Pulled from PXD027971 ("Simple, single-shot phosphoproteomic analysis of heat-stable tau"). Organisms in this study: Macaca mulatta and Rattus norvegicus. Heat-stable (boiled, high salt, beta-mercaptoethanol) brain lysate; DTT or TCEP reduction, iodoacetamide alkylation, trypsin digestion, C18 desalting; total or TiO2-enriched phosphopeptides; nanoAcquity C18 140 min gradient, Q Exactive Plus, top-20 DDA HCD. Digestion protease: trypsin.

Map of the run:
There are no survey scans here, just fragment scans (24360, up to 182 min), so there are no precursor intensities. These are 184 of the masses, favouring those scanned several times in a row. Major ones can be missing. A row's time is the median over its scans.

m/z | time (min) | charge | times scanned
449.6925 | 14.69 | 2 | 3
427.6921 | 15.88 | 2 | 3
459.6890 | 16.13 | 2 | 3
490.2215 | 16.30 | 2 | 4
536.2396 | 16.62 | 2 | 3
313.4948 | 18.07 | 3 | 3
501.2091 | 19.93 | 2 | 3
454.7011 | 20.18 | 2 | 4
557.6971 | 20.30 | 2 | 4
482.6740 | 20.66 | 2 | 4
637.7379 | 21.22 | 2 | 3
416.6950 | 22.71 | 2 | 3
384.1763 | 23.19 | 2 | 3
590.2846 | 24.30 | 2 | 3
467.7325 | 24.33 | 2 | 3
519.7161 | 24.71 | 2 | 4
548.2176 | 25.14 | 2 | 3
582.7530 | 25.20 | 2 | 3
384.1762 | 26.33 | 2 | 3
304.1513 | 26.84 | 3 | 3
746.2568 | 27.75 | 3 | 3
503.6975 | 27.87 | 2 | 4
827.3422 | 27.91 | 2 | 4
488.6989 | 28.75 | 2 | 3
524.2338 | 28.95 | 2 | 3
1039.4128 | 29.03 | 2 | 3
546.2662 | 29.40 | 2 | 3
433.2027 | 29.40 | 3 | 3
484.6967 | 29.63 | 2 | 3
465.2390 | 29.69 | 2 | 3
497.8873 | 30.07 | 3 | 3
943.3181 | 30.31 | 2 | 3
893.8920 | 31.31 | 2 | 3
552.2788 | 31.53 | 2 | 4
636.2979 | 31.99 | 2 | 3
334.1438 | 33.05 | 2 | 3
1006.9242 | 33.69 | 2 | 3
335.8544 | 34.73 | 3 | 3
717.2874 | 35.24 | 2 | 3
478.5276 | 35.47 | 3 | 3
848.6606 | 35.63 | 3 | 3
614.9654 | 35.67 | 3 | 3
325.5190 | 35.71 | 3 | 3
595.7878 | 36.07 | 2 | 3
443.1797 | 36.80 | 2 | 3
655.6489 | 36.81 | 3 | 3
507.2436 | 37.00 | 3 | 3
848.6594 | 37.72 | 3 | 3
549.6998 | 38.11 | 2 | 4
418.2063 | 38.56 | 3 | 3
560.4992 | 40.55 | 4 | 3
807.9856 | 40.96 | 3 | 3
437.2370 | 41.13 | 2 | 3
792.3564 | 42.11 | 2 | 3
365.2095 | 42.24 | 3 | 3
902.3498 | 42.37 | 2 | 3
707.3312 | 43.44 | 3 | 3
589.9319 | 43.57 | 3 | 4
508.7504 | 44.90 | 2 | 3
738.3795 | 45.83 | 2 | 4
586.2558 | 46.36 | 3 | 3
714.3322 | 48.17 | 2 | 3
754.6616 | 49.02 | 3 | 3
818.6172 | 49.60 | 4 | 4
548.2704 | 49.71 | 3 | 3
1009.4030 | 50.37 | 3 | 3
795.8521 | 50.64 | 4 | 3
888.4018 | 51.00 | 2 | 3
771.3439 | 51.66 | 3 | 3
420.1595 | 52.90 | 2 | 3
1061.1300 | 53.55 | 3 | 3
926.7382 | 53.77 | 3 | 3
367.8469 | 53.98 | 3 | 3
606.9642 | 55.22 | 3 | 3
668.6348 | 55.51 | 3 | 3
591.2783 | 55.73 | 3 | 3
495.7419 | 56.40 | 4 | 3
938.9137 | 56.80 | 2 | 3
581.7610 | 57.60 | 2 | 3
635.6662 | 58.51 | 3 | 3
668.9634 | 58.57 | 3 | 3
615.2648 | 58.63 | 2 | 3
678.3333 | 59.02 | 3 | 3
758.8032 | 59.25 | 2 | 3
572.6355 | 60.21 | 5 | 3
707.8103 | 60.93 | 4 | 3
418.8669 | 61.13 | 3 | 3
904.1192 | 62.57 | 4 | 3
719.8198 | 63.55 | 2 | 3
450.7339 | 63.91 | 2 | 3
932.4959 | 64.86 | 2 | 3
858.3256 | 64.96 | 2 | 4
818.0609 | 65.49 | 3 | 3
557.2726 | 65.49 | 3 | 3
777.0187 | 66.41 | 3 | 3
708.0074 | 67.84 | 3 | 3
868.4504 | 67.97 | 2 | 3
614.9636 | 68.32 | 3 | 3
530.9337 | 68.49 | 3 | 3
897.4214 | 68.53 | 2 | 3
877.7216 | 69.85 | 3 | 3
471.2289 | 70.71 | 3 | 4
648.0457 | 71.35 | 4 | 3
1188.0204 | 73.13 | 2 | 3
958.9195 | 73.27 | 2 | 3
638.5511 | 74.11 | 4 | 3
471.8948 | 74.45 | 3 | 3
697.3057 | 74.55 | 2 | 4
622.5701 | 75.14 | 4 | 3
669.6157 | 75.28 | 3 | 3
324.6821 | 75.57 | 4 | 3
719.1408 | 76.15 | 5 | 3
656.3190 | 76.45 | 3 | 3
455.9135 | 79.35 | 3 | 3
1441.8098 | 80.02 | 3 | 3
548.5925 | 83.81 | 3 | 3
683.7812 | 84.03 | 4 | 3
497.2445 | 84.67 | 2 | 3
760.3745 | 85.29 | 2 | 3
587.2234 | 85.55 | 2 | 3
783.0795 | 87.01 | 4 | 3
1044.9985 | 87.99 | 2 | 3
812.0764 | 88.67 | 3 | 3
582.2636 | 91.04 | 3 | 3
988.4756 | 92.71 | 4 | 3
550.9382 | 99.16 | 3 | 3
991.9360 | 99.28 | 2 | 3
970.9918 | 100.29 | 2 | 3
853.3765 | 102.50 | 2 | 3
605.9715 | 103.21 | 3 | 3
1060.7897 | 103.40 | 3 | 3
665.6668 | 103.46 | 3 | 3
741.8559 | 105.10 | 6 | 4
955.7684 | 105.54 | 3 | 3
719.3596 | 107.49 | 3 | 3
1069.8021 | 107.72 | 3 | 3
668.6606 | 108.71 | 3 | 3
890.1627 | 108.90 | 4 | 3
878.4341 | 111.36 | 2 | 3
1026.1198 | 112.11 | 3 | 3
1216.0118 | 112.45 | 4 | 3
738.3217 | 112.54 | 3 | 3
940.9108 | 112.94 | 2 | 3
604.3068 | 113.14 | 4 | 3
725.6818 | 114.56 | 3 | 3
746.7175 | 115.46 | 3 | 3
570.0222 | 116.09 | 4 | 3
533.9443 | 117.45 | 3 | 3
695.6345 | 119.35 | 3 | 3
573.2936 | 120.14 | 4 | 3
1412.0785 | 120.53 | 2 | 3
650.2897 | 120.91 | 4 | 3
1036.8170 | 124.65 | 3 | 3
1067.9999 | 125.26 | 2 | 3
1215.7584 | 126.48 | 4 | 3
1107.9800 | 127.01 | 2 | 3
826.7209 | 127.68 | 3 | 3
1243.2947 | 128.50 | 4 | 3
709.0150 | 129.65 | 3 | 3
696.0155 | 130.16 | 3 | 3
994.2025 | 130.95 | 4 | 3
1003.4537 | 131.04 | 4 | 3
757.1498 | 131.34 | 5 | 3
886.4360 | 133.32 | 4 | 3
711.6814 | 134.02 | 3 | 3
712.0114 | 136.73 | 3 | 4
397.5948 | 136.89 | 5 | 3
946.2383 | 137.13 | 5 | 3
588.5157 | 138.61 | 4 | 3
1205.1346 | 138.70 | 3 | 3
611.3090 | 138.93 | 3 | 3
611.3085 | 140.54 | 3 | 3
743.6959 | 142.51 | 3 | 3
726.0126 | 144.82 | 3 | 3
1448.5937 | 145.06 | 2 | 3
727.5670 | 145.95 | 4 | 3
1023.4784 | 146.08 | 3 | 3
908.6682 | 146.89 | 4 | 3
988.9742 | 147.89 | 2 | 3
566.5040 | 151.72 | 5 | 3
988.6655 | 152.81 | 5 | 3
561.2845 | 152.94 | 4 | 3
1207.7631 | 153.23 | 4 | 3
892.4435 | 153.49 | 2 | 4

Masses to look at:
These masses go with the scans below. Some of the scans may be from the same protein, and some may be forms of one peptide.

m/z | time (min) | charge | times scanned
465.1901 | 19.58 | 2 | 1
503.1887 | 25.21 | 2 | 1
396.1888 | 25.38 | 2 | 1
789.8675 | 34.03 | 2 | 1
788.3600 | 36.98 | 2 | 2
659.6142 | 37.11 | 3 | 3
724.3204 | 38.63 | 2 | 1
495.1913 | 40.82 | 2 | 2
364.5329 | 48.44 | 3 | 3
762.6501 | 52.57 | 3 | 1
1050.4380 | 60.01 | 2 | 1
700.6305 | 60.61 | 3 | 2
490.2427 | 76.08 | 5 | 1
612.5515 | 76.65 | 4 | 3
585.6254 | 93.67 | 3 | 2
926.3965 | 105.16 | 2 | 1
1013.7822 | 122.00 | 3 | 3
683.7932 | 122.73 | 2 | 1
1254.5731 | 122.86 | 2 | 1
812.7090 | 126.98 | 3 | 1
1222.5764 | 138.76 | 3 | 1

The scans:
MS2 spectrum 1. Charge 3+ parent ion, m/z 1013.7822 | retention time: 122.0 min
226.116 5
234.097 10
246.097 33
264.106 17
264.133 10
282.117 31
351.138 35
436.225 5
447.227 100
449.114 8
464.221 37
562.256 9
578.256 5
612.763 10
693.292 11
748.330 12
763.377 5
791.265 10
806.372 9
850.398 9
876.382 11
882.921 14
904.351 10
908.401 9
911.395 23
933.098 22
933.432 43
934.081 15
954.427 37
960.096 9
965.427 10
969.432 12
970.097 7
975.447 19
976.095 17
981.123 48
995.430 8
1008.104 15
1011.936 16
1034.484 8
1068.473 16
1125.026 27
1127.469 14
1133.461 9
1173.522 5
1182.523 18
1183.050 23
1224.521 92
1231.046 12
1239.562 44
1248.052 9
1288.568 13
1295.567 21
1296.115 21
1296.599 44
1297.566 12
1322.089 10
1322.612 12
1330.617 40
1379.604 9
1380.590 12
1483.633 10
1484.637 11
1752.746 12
Proposed peptide: GSHS[+79.9663]LNDLLDRPGNSTAPSEYWDGQSR [near certain]
Source protein: BAR/IMD domain-containing adapter protein 2-like 2 (BAIAP2L2, F7HN25)
Peak labels: 447.227: y4 | 1224.521: y10 | 981.123: prec-H3PO4+++ | 1239.562: y22++ | 1330.617: y24-H3PO4++ | 464.221: b5-H3PO4 | 954.427: y17++ | 351.138: b4-H3PO4 | 282.117: b3 | 1125.026: y20++ | 911.395: y7 | 1295.567: y11 | 1296.115: y23++ | 1182.523: y21++ | 264.106: b3-H2O | 1011.936: y18++ | 1068.473: y19++ | 1008.104: prec-NH3+++ | 1127.469: y9 | 1288.568: b11 | 1231.046: y22-NH3++ | 748.330: y6 | 1380.590: b25-H2O++ | 693.292: b7-H3PO4 | 1484.637: y13 M+1 | 876.382: y16++ | 1483.633: y13 | 791.265: b7 | 904.351: b8 | 612.763: y10++ | 806.372: b8-H3PO4 | 908.401: b17++ | 1248.052: b23-H3PO4++ | 562.256: y5 | 1379.604: y24++ | 1034.484: b10-H3PO4 | 449.114: b4 | 578.256: b6-H3PO4 | 1173.522: y21-H2O++

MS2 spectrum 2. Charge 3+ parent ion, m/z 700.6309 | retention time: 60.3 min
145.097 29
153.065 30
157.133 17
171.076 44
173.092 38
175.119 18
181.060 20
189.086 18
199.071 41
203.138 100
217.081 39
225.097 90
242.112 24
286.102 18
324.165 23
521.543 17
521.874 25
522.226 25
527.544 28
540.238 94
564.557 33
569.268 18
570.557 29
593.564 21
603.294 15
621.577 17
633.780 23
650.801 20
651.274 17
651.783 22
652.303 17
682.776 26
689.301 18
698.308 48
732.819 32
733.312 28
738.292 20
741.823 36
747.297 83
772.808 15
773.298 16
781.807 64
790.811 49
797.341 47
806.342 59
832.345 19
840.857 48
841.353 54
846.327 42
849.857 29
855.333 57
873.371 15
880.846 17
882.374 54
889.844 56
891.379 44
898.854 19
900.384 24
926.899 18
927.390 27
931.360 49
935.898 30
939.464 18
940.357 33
Proposed peptide: HSVTDKRDS[+79.9663]EEESESTAL [near certain]
Source protein: Rho GTPase-activating protein 44 (EGK_08215, G7NIT6)
Peak labels: 203.138: y2 | 540.238: b5 | 225.097: b2 | 747.297: b12++ | 781.807: b13-H2O++ | 806.342: b14-H3PO4++ | 855.333: b14++ | 889.844: b15-H2O++ | 790.811: b13++ | 698.308: b12-H3PO4++ | 171.076: ST-H2O internal | 846.327: b14-H2O++ | 199.071: TD-H2O internal | 217.081: TD internal | 173.092: TA internal | 741.823: b13-H3PO4++ | 935.898: b17-H3PO4++ | 849.857: b15-H3PO4++ | 145.097: TA-CO internal | 682.776: b11++ | 522.226: b5-H2O | 900.384: b16-H3PO4++ | 324.165: b3 | 738.292: b12-H2O++ | 898.854: b15++ | 939.464: b8 | 569.268: b10-H3PO4++ | 189.086: ST internal

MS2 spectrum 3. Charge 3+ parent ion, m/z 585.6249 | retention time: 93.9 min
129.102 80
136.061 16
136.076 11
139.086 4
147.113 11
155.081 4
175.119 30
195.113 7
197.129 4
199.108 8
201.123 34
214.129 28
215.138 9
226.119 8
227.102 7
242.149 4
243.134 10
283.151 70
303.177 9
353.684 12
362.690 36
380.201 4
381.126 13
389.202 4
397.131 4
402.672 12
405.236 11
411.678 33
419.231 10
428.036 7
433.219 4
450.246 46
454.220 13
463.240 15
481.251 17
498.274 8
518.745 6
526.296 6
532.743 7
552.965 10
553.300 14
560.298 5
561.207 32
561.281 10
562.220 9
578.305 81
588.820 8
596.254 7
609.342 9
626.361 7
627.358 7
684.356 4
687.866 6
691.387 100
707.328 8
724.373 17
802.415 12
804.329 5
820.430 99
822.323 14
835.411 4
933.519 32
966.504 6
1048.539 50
Proposed peptide: RGS[+79.9663]PTKDIEIQFQR [near certain]
Source protein: TIAM Rac1 associated GEF 2 (EGK_15234, G7MQ27)
Peak labels: 691.387: y5 | 820.430: y6 | 578.305: y4 | 283.151: b3-H3PO4 | 1048.539: y8 | 450.246: y3 | 362.690: b7-H3PO4++ | 411.678: b7++ | 933.519: y7 | 175.119: y1 | 214.129: b2 | 481.251: b5-H3PO4 | 724.373: b7-H3PO4 | 553.300: prec-H3PO4+++ M+1 | 381.126: b3 | 802.415: y6-H2O | 402.672: b7-H2O++ | 243.134: IE internal | 419.231: b8-H3PO4++ | 561.281: y4-NH3 | 552.965: prec-H3PO4+++ | 303.177: y2 | 215.138: IE-CO internal | 609.342: b6-H3PO4 | 199.108: PT internal | 588.820: y9++ | 707.328: b6 | 532.743: b9++ | 966.504: b9-H3PO4 | 687.866: y11++ | 433.219: y3-NH3 | 380.201: b4-H3PO4 | 242.149: IQ internal | 684.356: PTKDIE internal

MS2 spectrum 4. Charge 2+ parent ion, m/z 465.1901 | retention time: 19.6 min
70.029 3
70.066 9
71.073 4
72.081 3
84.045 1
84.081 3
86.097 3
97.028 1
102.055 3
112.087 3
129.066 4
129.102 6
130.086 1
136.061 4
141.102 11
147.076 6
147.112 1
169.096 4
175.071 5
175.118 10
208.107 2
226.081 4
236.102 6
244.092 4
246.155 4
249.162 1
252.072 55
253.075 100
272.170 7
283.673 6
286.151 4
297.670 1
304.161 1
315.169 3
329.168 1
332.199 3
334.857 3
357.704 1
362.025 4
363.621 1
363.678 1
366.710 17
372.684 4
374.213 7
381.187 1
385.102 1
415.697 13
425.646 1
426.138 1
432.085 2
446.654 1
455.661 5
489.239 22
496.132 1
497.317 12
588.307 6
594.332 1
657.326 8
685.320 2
Proposed peptide: SSS[+79.9663]VDQAR [near certain]
Source protein: DLG associated protein 3 (DLGAP3, F7ATM3)
Peak labels: 489.239: y4 | 175.118: y1 | 657.326: y6-H3PO4 | 374.213: y3 | 588.307: y5 | 147.076: a2 | 175.071: b2 | 246.155: y2 | 244.092: b3-H3PO4 | 372.684: y7-H3PO4++ | 72.081: immonium V | 112.087: immonium R-NH3 | 329.168: y6-H3PO4++ | 84.045: immonium Q-NH3

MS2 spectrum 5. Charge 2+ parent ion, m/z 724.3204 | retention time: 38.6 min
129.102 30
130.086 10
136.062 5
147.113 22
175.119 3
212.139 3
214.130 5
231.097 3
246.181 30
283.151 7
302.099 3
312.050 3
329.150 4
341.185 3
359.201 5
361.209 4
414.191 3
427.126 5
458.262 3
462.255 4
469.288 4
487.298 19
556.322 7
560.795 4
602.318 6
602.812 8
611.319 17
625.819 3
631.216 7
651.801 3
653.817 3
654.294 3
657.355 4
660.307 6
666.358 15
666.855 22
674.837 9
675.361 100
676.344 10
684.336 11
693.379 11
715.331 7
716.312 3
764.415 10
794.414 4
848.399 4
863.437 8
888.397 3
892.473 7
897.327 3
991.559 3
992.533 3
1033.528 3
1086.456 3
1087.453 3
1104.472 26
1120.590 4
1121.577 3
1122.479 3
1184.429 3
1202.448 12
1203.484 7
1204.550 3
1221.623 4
Proposed peptide: RGS[+79.9663]MGSTGTATDVK [likely]; or RGSMGS[+79.9663]TGTATDVK [long shot]; or RGSMGST[+79.9663]GTATDVK [long shot]
The fragments leave the site open.
Source protein: BAR/IMD domain-containing adapter protein 2-like 2 (BAIAP2L2, F7HN25)
Peak labels, assuming the first: 129.102: y1-H2O | 246.181: y2 | 1104.472: b12-H3PO4 | 147.113: y1 | 1202.448: b12 | 130.086: y1-NH3 | 283.151: b3-H3PO4 | 214.130: b2 | 361.209: y3 | 462.255: y4 | 716.312: b8-H3PO4 | 897.327: b9-H2O | 1184.429: b12-H2O | 414.191: b4-H3PO4 | 888.397: b10-H3PO4

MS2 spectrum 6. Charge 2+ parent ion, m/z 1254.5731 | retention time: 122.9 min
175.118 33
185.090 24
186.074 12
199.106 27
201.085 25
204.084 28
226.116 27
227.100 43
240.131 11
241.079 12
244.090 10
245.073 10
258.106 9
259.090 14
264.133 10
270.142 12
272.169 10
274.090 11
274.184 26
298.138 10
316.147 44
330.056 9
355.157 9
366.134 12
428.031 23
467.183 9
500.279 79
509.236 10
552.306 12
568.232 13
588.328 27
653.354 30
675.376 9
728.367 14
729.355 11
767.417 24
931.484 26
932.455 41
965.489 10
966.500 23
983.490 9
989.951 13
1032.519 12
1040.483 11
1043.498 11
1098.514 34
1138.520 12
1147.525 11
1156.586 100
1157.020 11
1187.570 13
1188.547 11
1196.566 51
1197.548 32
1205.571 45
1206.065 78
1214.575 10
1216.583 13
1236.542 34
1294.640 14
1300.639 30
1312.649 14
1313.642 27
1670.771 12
Proposed peptide: VITTHTSGWDSS[+79.9663]PGAGFQVPEVR [toss-up]; or VITTHTSGWDS[+79.9663]SPGAGFQVPEVR [long shot]
The fragments leave the site open.
Source protein: MAP6 domain-containing protein 1 (MAP6D1, H9FZZ6)
Peak labels, assuming the first: 1156.586: y11 | 500.279: y4 | 1206.065: prec-H3PO4++ M+1 | 1205.571: prec-H3PO4++ | 1098.514: b10 | 175.118: y1 | 653.354: b6 | 226.116: PGA internal | 931.484: y8 | 274.184: y2 | 1312.649: y13-H3PO4 | 552.306: b5 | 1670.771: y16-H3PO4 | 965.489: b9-H2O | 983.490: b9

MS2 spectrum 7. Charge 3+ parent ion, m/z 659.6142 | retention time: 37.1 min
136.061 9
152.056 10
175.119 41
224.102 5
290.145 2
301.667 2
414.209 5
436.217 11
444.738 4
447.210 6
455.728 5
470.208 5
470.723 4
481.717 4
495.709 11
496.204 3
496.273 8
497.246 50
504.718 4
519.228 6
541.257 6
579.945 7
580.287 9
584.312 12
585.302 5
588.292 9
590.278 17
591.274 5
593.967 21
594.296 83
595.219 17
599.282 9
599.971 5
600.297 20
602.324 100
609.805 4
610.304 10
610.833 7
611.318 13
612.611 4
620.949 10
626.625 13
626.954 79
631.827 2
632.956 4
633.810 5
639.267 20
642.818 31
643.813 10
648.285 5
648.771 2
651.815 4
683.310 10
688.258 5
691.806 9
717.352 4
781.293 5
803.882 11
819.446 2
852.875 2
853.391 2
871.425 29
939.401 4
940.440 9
Proposed peptide: unidentified

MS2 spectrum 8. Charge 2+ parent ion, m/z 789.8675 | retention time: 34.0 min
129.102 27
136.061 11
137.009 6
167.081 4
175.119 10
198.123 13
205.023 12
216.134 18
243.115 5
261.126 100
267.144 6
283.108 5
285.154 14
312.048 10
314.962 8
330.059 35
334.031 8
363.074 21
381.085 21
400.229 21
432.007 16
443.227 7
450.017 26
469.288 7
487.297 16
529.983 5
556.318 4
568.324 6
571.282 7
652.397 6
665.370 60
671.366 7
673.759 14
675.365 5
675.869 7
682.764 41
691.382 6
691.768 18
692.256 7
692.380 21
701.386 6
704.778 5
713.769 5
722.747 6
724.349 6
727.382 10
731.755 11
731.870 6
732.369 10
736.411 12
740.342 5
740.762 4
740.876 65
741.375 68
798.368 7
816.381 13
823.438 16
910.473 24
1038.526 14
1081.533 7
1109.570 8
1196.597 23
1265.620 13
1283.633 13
Proposed peptide: S[+79.9663]KSSAQSSAPPAPGAR [toss-up]; or SKS[+79.9663]SAQSSAPPAPGAR [toss-up]
The fragments leave the site open.
Source protein: MAP6 domain-containing protein 1 (MAP6D1, H9FZZ6)
Peak labels, assuming the first: 741.375: prec-H3PO4++ M+1 | 740.876: prec-H3PO4++ | 665.370: y7 | 910.473: y10 | 1196.597: y13 | 400.229: y4 | 823.438: y9 | 1038.526: y11 | 285.154: b3-H3PO4 | 1265.620: y14-H2O | 816.381: b9-H3PO4 | 198.123: b2-H3PO4 | 1283.633: y14 | 736.411: y8 | 175.119: y1 | 1109.570: y12 | 443.227: b5-H3PO4 | 1081.533: b12-H3PO4 | 571.282: b6-H3PO4 | 568.324: y6

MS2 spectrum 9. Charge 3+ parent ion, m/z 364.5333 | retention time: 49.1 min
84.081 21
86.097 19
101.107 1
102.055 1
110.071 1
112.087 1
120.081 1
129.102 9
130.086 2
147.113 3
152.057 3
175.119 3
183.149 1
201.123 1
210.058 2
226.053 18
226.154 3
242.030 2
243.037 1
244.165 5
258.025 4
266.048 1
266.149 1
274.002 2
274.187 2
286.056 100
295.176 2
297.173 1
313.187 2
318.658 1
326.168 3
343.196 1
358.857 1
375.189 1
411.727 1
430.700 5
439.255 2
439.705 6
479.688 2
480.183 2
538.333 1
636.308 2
Proposed peptide: KVDLPKS[+79.9663]PK [near certain]
Source protein: Thymocyte selection associated (THEMIS, F7FZ66)
Peak labels: 84.081: immonium K-NH3 | 86.097: immonium L/I | 129.102: y1-H2O | 244.165: y2 | 226.154: y2-H2O | 147.113: y1 | 326.168: b3-NH3 | 636.308: y5 | 313.187: y3-H3PO4 | 439.255: b4-NH3 | 130.086: y1-NH3 | 538.333: y5-H3PO4 | 343.196: b3 | 358.857: prec-NH3+++ | 318.658: y5++ | 101.107: a1

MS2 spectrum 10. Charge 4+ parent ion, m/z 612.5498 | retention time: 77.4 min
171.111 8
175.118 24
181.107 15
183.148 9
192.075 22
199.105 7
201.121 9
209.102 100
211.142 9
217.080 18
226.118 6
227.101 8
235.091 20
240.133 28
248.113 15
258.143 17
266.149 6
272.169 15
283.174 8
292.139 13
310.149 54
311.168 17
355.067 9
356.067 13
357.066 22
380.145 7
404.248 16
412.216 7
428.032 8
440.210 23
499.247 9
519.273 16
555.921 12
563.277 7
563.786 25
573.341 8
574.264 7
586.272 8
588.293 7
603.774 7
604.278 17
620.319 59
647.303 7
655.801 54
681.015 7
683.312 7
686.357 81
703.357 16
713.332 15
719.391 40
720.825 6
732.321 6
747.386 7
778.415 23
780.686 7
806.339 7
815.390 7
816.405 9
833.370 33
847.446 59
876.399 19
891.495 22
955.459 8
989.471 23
Proposed peptide: AHTPQS[+79.9663]PHKHLGTQGAVTDKEK [likely]; or AHTPQSPHKHLGT[+79.9663]QGAVTDKEK [long shot]
The fragments leave the site open.
Source protein: IQ motif and SEC7 domain-containing protein 3 (IQSEC3, F7HP69)
Peak labels, assuming the first: 209.102: b2 | 847.446: y8 | 620.319: y5 | 310.149: b3 | 719.391: y6 | 258.143: y2-H2O | 604.278: b6-H3PO4 | 519.273: y4 | 404.248: y3 | 181.107: a2 | 292.139: b3-H2O

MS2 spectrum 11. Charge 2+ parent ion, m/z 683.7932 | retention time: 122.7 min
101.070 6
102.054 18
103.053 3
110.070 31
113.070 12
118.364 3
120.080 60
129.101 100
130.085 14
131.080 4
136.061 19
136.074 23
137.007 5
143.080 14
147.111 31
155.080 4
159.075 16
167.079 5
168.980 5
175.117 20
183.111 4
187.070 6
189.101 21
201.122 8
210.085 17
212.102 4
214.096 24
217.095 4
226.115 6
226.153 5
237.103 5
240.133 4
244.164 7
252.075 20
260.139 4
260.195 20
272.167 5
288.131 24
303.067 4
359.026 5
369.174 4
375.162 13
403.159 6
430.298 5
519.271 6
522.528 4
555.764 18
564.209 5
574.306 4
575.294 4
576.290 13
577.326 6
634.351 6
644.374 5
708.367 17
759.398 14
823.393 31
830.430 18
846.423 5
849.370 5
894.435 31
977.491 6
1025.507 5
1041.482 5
Proposed peptide: ASS[+79.9663]FADMM[+15.9949]GILK [very likely]; or ASS[+79.9663]FADM[+15.9949]MGILK [long shot]
The fragments leave the site open.
Source protein: Mitochondrial fission regulator (MTFR1L, F7BDG9)
Peak labels, assuming the first: 129.101: y1-H2O | 120.080: immonium F | 823.393: y7 | 147.111: y1 | 894.435: y8 | 260.195: y2 | 830.430: y8-CH4SO | 555.764: y10-H3PO4++ | 708.367: y6 | 159.075: b2 | 130.085: y1-NH3 | 759.398: y7-CH4SO | 375.162: b4-H3PO4 | 577.326: y5 | 644.374: y6-CH4SO | 430.298: y4 | 131.080: a2

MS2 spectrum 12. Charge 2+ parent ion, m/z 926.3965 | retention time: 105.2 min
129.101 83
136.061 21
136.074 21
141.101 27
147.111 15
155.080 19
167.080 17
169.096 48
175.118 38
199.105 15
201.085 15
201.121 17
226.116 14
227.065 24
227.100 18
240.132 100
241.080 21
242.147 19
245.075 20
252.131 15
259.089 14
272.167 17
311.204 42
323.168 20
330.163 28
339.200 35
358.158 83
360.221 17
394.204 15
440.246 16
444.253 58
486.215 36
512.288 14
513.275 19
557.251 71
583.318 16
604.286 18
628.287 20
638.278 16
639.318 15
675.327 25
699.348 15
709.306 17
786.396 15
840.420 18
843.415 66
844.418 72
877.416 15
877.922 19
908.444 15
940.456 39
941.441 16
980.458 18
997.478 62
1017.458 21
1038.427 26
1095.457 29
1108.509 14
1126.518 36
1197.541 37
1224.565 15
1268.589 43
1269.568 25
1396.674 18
Proposed peptide: [+42.0106]-SDLQAAEGPGSWS[+79.9663]PTAR [near certain]
Source protein: Transmembrane p24 trafficking protein family member 8 (TMED8, A0A5F7ZEH2)
Peak labels: 358.158: b3 | 557.251: b5 | 997.478: y10-H3PO4 | 444.253: y4 | 1268.589: y13-H3PO4 | 940.456: y9-H3PO4 | 175.118: y1 | 486.215: b4 | 1126.518: y11-H3PO4 | 1095.457: y10 | 330.163: a3 | 1038.427: y9 | 227.065: b2-H2O | 628.287: b6 | 245.075: b2 | 155.080: GP internal | 513.275: y5-H3PO4 | 242.147: LQ internal | 201.085: AE internal | 199.105: PT internal | 699.348: y6-H3PO4

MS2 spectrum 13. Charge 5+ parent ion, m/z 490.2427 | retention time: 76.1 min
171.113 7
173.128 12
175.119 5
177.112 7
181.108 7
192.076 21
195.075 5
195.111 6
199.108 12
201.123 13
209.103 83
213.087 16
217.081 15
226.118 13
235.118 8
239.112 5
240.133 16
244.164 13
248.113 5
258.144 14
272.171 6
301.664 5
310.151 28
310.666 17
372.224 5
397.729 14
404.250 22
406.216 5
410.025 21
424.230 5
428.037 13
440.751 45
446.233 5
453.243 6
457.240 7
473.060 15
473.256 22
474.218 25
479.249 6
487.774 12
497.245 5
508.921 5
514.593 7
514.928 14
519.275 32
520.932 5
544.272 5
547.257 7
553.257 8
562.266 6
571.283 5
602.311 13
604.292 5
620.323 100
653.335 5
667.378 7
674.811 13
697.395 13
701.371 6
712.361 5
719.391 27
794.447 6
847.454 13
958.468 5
Proposed peptide: AHTPQS[+79.9663]PHKHLGTQGAVTDKEK [likely]; or AHTPQSPHKHLGT[+79.9663]QGAVTDKEK [long shot]
The fragments leave the site open.
Source protein: IQ motif and SEC7 domain-containing protein 3 (IQSEC3, F7HP69)
Peak labels, assuming the first: 620.323: y5 | 209.103: b2 | 519.275: y4 | 310.151: b3 | 719.391: y6 | 474.218: TDKE internal | 404.250: y3 | 310.666: y5++ | 217.081: TD internal | 258.144: y2-H2O | 847.454: y8 | 201.123: VT internal | 226.118: PQ internal | 602.311: y5-H2O | 173.128: VT-CO internal | 199.108: TP internal | 553.257: b15+++ | 235.118: PH internal | 181.108: a2 | 171.113: LG internal | 479.249: y9-H2O++ | 239.112: HT internal | 424.230: y8++

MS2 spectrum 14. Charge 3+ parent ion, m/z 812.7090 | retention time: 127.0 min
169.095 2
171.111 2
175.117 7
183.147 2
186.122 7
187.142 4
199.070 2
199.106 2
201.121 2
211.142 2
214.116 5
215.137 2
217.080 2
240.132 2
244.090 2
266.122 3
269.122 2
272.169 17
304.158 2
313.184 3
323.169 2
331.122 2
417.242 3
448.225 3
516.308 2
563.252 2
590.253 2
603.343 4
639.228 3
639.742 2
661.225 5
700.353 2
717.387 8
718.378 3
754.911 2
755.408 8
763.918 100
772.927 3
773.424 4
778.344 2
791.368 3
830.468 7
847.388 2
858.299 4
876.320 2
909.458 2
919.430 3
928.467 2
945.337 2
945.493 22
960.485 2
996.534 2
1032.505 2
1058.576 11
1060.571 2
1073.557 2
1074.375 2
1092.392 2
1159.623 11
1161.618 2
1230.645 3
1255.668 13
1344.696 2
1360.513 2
Proposed peptide: HQS[+79.9663]LDSQSENATIDLNSVLER [near certain]
Source protein: TIAM Rac1 associated GEF 2 (EGK_15234, G7MQ27)
Peak labels: 945.493: y8 | 1058.576: y9 | 1159.623: y10 | 717.387: y6 | 175.117: y1 | 830.468: y7 | 661.225: b5 | 858.299: b7-H2O | 603.343: y5 | 639.228: b11++ | 266.122: b2 | 417.242: y3 | 448.225: b4-H3PO4 | 1230.645: y11 | 778.344: b7-H3PO4 | 928.467: y8-NH3 | 1360.513: b12-H2O | 1074.375: b9-H2O | 563.252: b5-H3PO4 | 590.253: b11-H3PO4++ | 1344.696: y12 | 876.320: b7 | 1092.392: b9 | 945.337: b8-H2O | 331.122: b5++ | 516.308: y4 | 700.353: y6-NH3 | 304.158: y2

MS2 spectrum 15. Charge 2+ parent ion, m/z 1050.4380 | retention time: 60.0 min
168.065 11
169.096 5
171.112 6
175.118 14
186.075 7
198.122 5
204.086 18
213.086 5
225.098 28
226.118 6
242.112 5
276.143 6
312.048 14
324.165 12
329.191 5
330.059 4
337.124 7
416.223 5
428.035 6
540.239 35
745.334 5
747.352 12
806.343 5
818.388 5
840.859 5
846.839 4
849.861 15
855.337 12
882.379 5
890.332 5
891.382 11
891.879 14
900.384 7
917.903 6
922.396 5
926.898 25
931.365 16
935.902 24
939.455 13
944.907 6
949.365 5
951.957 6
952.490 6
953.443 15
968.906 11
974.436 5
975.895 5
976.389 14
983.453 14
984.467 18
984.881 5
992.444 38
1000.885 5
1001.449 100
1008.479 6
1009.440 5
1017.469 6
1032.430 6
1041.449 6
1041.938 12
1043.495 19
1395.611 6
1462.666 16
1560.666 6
Same neutral mass as scan 2, at another charge and at about the same time. Shared peaks include scan 2's b2, b3, b5, b8 and b14++.
Proposed peptide: HSVTDKRDS[+79.9663]EEESESTAL [toss-up]; or HSVTDKRDSEEES[+79.9663]ESTAL [toss-up]
The fragments leave the site open.
Source protein: Rho GTPase-activating protein 44 (EGK_08215, G7NIT6)
Peak labels, assuming the first: 1001.449: prec-H3PO4++ | 540.239: b5 | 225.098: b2 | 935.902: b17-H3PO4++ | 1462.666: y13-H3PO4 | 849.861: b15-H3PO4++ | 976.389: b17-NH3++ | 939.455: b8 | 1041.938: prec-NH3++ | 855.337: b14++ | 324.165: b3 | 900.384: b16-H3PO4++ | 1041.449: prec-H2O++ | 1560.666: y13 | 1008.479: b9-H3PO4 | 1395.611: b12-H3PO4 | 806.343: b14-H3PO4++ | 984.881: b17++ | 890.332: b15-NH3++ | 975.895: b17-H2O++ | 949.365: b16++ | 846.839: b14-NH3++

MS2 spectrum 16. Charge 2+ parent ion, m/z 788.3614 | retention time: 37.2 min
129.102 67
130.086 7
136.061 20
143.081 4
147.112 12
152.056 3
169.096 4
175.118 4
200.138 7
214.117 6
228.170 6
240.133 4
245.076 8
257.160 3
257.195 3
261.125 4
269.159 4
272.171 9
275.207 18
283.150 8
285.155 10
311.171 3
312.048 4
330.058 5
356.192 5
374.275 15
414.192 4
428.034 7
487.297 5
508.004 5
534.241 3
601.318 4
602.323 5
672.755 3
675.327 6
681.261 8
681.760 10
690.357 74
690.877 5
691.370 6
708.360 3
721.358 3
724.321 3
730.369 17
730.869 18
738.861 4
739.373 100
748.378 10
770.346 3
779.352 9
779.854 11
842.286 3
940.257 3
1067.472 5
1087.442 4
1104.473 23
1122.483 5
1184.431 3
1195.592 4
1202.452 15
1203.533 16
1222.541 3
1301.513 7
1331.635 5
Proposed peptide: RGS[+79.9663]MGSTGTATDVKK [very likely]
Source protein: BAR/IMD domain-containing adapter protein 2-like 2 (BAIAP2L2, F7HN25)
Peak labels: 739.373: prec-H3PO4++ | 129.102: y1-H2O | 1104.473: b12-H3PO4 | 275.207: y2 | 1203.533: b13-H3PO4 | 1202.452: b12 | 374.275: y3 | 147.112: y1 | 779.854: prec-NH3++ | 779.352: prec-H2O++ | 283.150: b3-H3PO4 | 1301.513: b13 | 130.086: y1-NH3 | 1331.635: b14-H3PO4 | 1195.592: y12 | 414.192: b4-H3PO4 | 1184.431: b12-H2O | 257.195: y2-H2O

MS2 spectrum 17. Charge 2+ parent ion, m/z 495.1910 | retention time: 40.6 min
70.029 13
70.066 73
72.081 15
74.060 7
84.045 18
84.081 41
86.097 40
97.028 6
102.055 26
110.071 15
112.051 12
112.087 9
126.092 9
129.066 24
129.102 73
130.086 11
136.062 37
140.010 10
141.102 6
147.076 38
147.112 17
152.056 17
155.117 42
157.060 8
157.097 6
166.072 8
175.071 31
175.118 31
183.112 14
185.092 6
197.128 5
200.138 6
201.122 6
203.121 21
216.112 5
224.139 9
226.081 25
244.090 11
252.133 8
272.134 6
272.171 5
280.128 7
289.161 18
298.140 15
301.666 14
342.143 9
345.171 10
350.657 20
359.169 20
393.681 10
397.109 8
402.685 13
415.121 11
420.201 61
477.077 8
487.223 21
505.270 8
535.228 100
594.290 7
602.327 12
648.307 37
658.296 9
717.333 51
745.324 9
Proposed peptide: SSS[+79.9663]LDMNR [near certain]
Source protein: RalBP1-associated Eps domain-containing protein 1 isoform a (REPS1, G7MQ88)
Peak labels: 535.228: y4 | 420.201: y3 | 717.333: y6-H3PO4 | 86.097: immonium L/I | 147.076: a2 | 648.307: y5 | 175.071: b2 | 175.118: y1 | 359.169: y6-H3PO4++ | 289.161: y2 | 402.685: y7-H3PO4++ | 244.090: b3-H3PO4 | 112.087: immonium R-NH3 | 157.060: b2-H2O | 272.134: y2-NH3

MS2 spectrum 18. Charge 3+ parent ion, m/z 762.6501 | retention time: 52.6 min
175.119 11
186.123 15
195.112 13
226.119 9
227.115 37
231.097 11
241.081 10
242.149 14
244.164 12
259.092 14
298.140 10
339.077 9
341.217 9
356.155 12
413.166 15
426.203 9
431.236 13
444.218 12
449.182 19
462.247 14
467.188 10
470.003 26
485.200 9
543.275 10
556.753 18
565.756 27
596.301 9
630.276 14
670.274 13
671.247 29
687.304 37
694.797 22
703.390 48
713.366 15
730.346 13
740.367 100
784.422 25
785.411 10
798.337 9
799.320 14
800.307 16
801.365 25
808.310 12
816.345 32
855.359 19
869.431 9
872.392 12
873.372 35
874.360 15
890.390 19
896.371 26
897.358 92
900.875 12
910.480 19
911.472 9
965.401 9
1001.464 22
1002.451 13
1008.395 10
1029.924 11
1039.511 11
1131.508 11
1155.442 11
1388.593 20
Proposed peptide: not identified

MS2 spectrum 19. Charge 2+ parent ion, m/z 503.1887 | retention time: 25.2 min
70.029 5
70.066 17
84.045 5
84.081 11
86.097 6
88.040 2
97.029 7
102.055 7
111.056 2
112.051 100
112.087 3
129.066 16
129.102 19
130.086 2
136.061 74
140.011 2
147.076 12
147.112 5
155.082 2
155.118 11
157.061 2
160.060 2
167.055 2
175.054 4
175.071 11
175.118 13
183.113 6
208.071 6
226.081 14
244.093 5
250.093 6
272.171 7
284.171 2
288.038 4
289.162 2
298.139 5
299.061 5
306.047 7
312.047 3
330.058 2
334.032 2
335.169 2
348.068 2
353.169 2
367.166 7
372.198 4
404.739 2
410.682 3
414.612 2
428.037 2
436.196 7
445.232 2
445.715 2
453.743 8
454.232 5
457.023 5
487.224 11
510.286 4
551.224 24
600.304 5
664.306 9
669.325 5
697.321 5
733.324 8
Compared with scan 17, the neutral mass is about 16.00 Da heavier. Recurring here: that scan's b2, y1 and y2. Shifted by that mass: scan 17's y3 to 436.196, y4 to 551.224, y5 to 664.306.
Proposed peptide: SSS[+79.9663]LDM[+15.9949]NR [near certain]
Source protein: RalBP1-associated Eps domain-containing protein 1 isoform a (REPS1, G7MQ88)
Peak labels: 551.224: y4 | 175.118: y1 | 147.076: a2 | 175.071: b2 | 487.224: y4-CH4SO | 664.306: y5 | 733.324: y6-H3PO4 | 436.196: y3 | 367.166: y6-H3PO4++ | 86.097: immonium L/I | 600.304: y5-CH4SO | 244.093: b3-H3PO4 | 372.198: y3-CH4SO | 410.682: y7-H3PO4++ | 112.087: immonium R-NH3 | 289.162: y2 | 88.040: immonium D | 157.061: b2-H2O

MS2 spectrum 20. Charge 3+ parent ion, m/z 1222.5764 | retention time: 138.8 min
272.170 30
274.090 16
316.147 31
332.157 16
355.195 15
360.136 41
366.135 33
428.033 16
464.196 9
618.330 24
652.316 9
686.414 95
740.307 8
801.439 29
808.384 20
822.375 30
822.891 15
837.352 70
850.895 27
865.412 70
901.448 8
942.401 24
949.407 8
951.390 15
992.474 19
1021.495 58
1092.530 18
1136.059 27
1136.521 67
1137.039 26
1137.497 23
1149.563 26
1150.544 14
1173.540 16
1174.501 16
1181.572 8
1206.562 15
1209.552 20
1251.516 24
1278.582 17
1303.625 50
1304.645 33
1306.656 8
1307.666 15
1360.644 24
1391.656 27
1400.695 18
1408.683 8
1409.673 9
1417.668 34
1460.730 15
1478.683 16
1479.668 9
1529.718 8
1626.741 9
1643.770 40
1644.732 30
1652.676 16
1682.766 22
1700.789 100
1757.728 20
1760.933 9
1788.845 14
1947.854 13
Proposed peptide: AGLGHIS[+79.9663]PEGPLSLSEGPSVGPEGGPGGAGVGGGSSTFPR [very likely]
Source protein: DLG associated protein 3 (DLGAP3, F7ATM3)
Peak labels: 1700.789: y20 | 865.412: y9 | 1021.495: y11 | 1303.625: y15 | 1643.770: y19 | 1417.668: y17 | 822.375: y19++ | 272.170: y2 | 1391.656: b14-H2O | 850.895: y20++ | 1149.563: y13 | 1360.644: y16 | 618.330: b7-H3PO4 | 942.401: b9 | 1682.766: b17 | 1209.552: b12 | 808.384: y8 | 992.474: y23++ | 1092.530: y12 | 1278.582: b13-H2O | 1478.683: b15-H2O | 1206.562: y14 | 355.195: GPLS internal | 1788.845: y39-H2O++ | 652.316: y15++ | 1626.741: y19-NH3 | 1409.673: b14 | 1181.572: b26-H3PO4++ | 901.448: b10-H3PO4

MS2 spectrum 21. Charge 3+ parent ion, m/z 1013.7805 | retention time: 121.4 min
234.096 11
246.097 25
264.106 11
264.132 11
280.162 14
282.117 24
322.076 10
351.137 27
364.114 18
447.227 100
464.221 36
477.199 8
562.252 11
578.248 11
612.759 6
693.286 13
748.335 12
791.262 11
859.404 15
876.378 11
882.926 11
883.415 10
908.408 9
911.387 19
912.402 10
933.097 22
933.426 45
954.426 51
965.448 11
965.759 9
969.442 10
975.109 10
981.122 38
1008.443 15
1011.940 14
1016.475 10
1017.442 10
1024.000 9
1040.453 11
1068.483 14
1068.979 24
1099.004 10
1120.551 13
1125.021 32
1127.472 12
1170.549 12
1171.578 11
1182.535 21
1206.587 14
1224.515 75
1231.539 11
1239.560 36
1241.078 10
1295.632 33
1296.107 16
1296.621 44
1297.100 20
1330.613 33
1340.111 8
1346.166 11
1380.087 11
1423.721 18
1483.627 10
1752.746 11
The same precursor as scan 1. Shared peaks include that scan's y16++, y17++, y18++, y19++, y20++, y21++, y22++ and y23++.
Proposed peptide: GSHS[+79.9663]LNDLLDRPGNSTAPSEYWDGQSR [near certain]
Source protein: BAR/IMD domain-containing adapter protein 2-like 2 (BAIAP2L2, F7HN25)
Peak labels: 447.227: y4 | 1224.515: y10 | 954.426: y17++ | 981.122: prec-H3PO4+++ | 464.221: b5-H3PO4 | 1239.560: y22++ | 1330.613: y24-H3PO4++ | 1125.021: y20++ | 351.137: b4-H3PO4 | 282.117: b3 | 1068.979: y19++ M+1 | 1182.535: y21++ | 911.387: y7 | 1296.107: y23++ | 859.404: b17-H3PO4++ | 1068.483: y19++ | 1011.940: y18++ | 693.286: b7-H3PO4 | 1127.472: y9 | 748.335: y6 | 562.252: y5 | 264.106: b3-H2O | 791.262: b7 | 1040.453: y8 | 876.378: y16++ | 1483.627: y13 | 1017.442: b9 | 908.408: b17++ | 965.759: y25+++ | 612.759: y10++

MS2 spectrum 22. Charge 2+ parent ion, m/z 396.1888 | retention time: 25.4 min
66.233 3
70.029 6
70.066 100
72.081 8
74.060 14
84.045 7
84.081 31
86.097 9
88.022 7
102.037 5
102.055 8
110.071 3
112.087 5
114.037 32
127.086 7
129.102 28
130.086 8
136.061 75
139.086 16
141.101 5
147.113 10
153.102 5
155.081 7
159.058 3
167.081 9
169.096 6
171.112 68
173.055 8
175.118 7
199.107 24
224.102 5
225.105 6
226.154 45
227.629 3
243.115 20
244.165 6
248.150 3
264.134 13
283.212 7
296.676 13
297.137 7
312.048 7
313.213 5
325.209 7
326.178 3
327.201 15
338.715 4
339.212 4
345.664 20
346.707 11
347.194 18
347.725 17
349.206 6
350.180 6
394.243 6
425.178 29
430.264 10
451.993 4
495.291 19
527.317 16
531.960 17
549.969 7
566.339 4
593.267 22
Proposed peptide: no confident match

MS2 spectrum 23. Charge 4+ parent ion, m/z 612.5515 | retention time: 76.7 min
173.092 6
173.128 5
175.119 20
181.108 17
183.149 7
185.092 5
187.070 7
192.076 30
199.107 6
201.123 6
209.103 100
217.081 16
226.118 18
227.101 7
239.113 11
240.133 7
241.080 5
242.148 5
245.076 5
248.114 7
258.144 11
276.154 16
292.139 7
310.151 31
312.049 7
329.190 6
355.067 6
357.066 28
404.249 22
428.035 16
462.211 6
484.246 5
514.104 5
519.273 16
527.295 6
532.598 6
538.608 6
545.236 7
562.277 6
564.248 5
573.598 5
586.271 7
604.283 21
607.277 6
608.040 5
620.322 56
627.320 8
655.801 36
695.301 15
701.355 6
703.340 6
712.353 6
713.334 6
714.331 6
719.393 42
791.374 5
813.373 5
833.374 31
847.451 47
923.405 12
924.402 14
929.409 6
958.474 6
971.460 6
Proposed peptide: AHTPQS[+79.9663]PHKHLGTQGAVTDKEK [likely]; or AHTPQSPHKHLGT[+79.9663]QGAVTDKEK [long shot]
The fragments leave the site open.
Source protein: IQ motif and SEC7 domain-containing protein 3 (IQSEC3, F7HP69)
Peak labels, assuming the first: 209.103: b2 | 620.322: y5 | 847.451: y8 | 719.393: y6 | 310.151: b3 | 404.249: y3 | 604.283: b6-H3PO4 | 226.118: PQ internal | 181.108: a2 | 519.273: y4 | 217.081: TD internal | 276.154: y2 | 258.144: y2-H2O | 239.113: HT internal | 292.139: b3-H2O | 199.107: TP internal | 958.474: y9-NH3 | 201.123: VT internal | 608.040: prec-H2O++++ | 173.128: VT-CO internal

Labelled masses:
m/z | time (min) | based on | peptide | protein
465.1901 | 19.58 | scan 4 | SSS[+79.9663]VDQAR | DLGAP3
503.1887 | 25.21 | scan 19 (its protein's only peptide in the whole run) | SSS[+79.9663]LDM[+15.9949]NR | REPS1 (rests on one peptide)
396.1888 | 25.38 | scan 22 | no label | -
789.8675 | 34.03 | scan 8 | S[+79.9663]KSSAQSSAPPAPGAR (site uncertain) | MAP6D1
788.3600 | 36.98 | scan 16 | RGS[+79.9663]MGSTGTATDVKK | BAIAP2L2
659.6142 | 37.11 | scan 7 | no label | -
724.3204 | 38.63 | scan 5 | RGS[+79.9663]MGSTGTATDVK (site uncertain) | BAIAP2L2
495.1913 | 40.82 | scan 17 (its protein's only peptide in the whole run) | SSS[+79.9663]LDMNR | REPS1 (rests on one peptide)
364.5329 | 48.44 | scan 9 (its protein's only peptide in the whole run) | KVDLPKS[+79.9663]PK | THEMIS (rests on one peptide)
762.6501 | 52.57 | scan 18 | no label | -
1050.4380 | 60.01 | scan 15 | HSVTDKRDS[+79.9663]EEESESTAL (site uncertain) | Rho GTPase-activating protein 44 (G7NIT6)
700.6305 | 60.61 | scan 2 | HSVTDKRDS[+79.9663]EEESESTAL | Rho GTPase-activating protein 44 (G7NIT6)
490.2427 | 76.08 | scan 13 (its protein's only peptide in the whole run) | AHTPQS[+79.9663]PHKHLGTQGAVTDKEK (site uncertain) | IQSEC3 (rests on one peptide)
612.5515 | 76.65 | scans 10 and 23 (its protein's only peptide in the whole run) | AHTPQS[+79.9663]PHKHLGTQGAVTDKEK (site uncertain) | IQSEC3 (rests on one peptide)
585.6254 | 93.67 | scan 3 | RGS[+79.9663]PTKDIEIQFQR | TIAM Rac1 associated GEF 2 (G7MQ27)
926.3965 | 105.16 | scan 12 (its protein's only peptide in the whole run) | [+42.0106]-SDLQAAEGPGSWS[+79.9663]PTAR | TMED8 (rests on one peptide)
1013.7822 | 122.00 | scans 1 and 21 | GSHS[+79.9663]LNDLLDRPGNSTAPSEYWDGQSR | BAIAP2L2
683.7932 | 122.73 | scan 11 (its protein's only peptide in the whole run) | ASS[+79.9663]FADMM[+15.9949]GILK (site uncertain) | MTFR1L (rests on one peptide)
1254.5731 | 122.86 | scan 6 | VITTHTSGWDSS[+79.9663]PGAGFQVPEVR (site uncertain) | MAP6D1
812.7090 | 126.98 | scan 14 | HQS[+79.9663]LDSQSENATIDLNSVLER | TIAM Rac1 associated GEF 2 (G7MQ27)
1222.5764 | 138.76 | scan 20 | AGLGHIS[+79.9663]PEGPLSLSEGPSVGPEGGPGGAGVGGGSSTFPR | DLGAP3

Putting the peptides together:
- Scans 1, 5, 16 and 21: 3 peptides of BAR/IMD domain-containing adapter protein 2-like 2 (BAIAP2L2, F7HN25). These scans cover residues 426-452 and 476-490 of its 529 residues.
- Scans 3 and 14: 2 peptides of TIAM Rac1 associated GEF 2 (EGK_15234, G7MQ27). These scans cover residues 1605-1618 and 1680-1700 of its 1725 residues.
- Scans 4 and 20: 2 peptides of DLG associated protein 3 (DLGAP3, F7ATM3). These scans cover residues 52-91 and 429-436 of its 979 residues.
- Scans 6 and 8: 2 peptides of MAP6 domain-containing protein 1 (MAP6D1, H9FZZ6). These scans cover residues 98-113 and 156-178 of its 199 residues.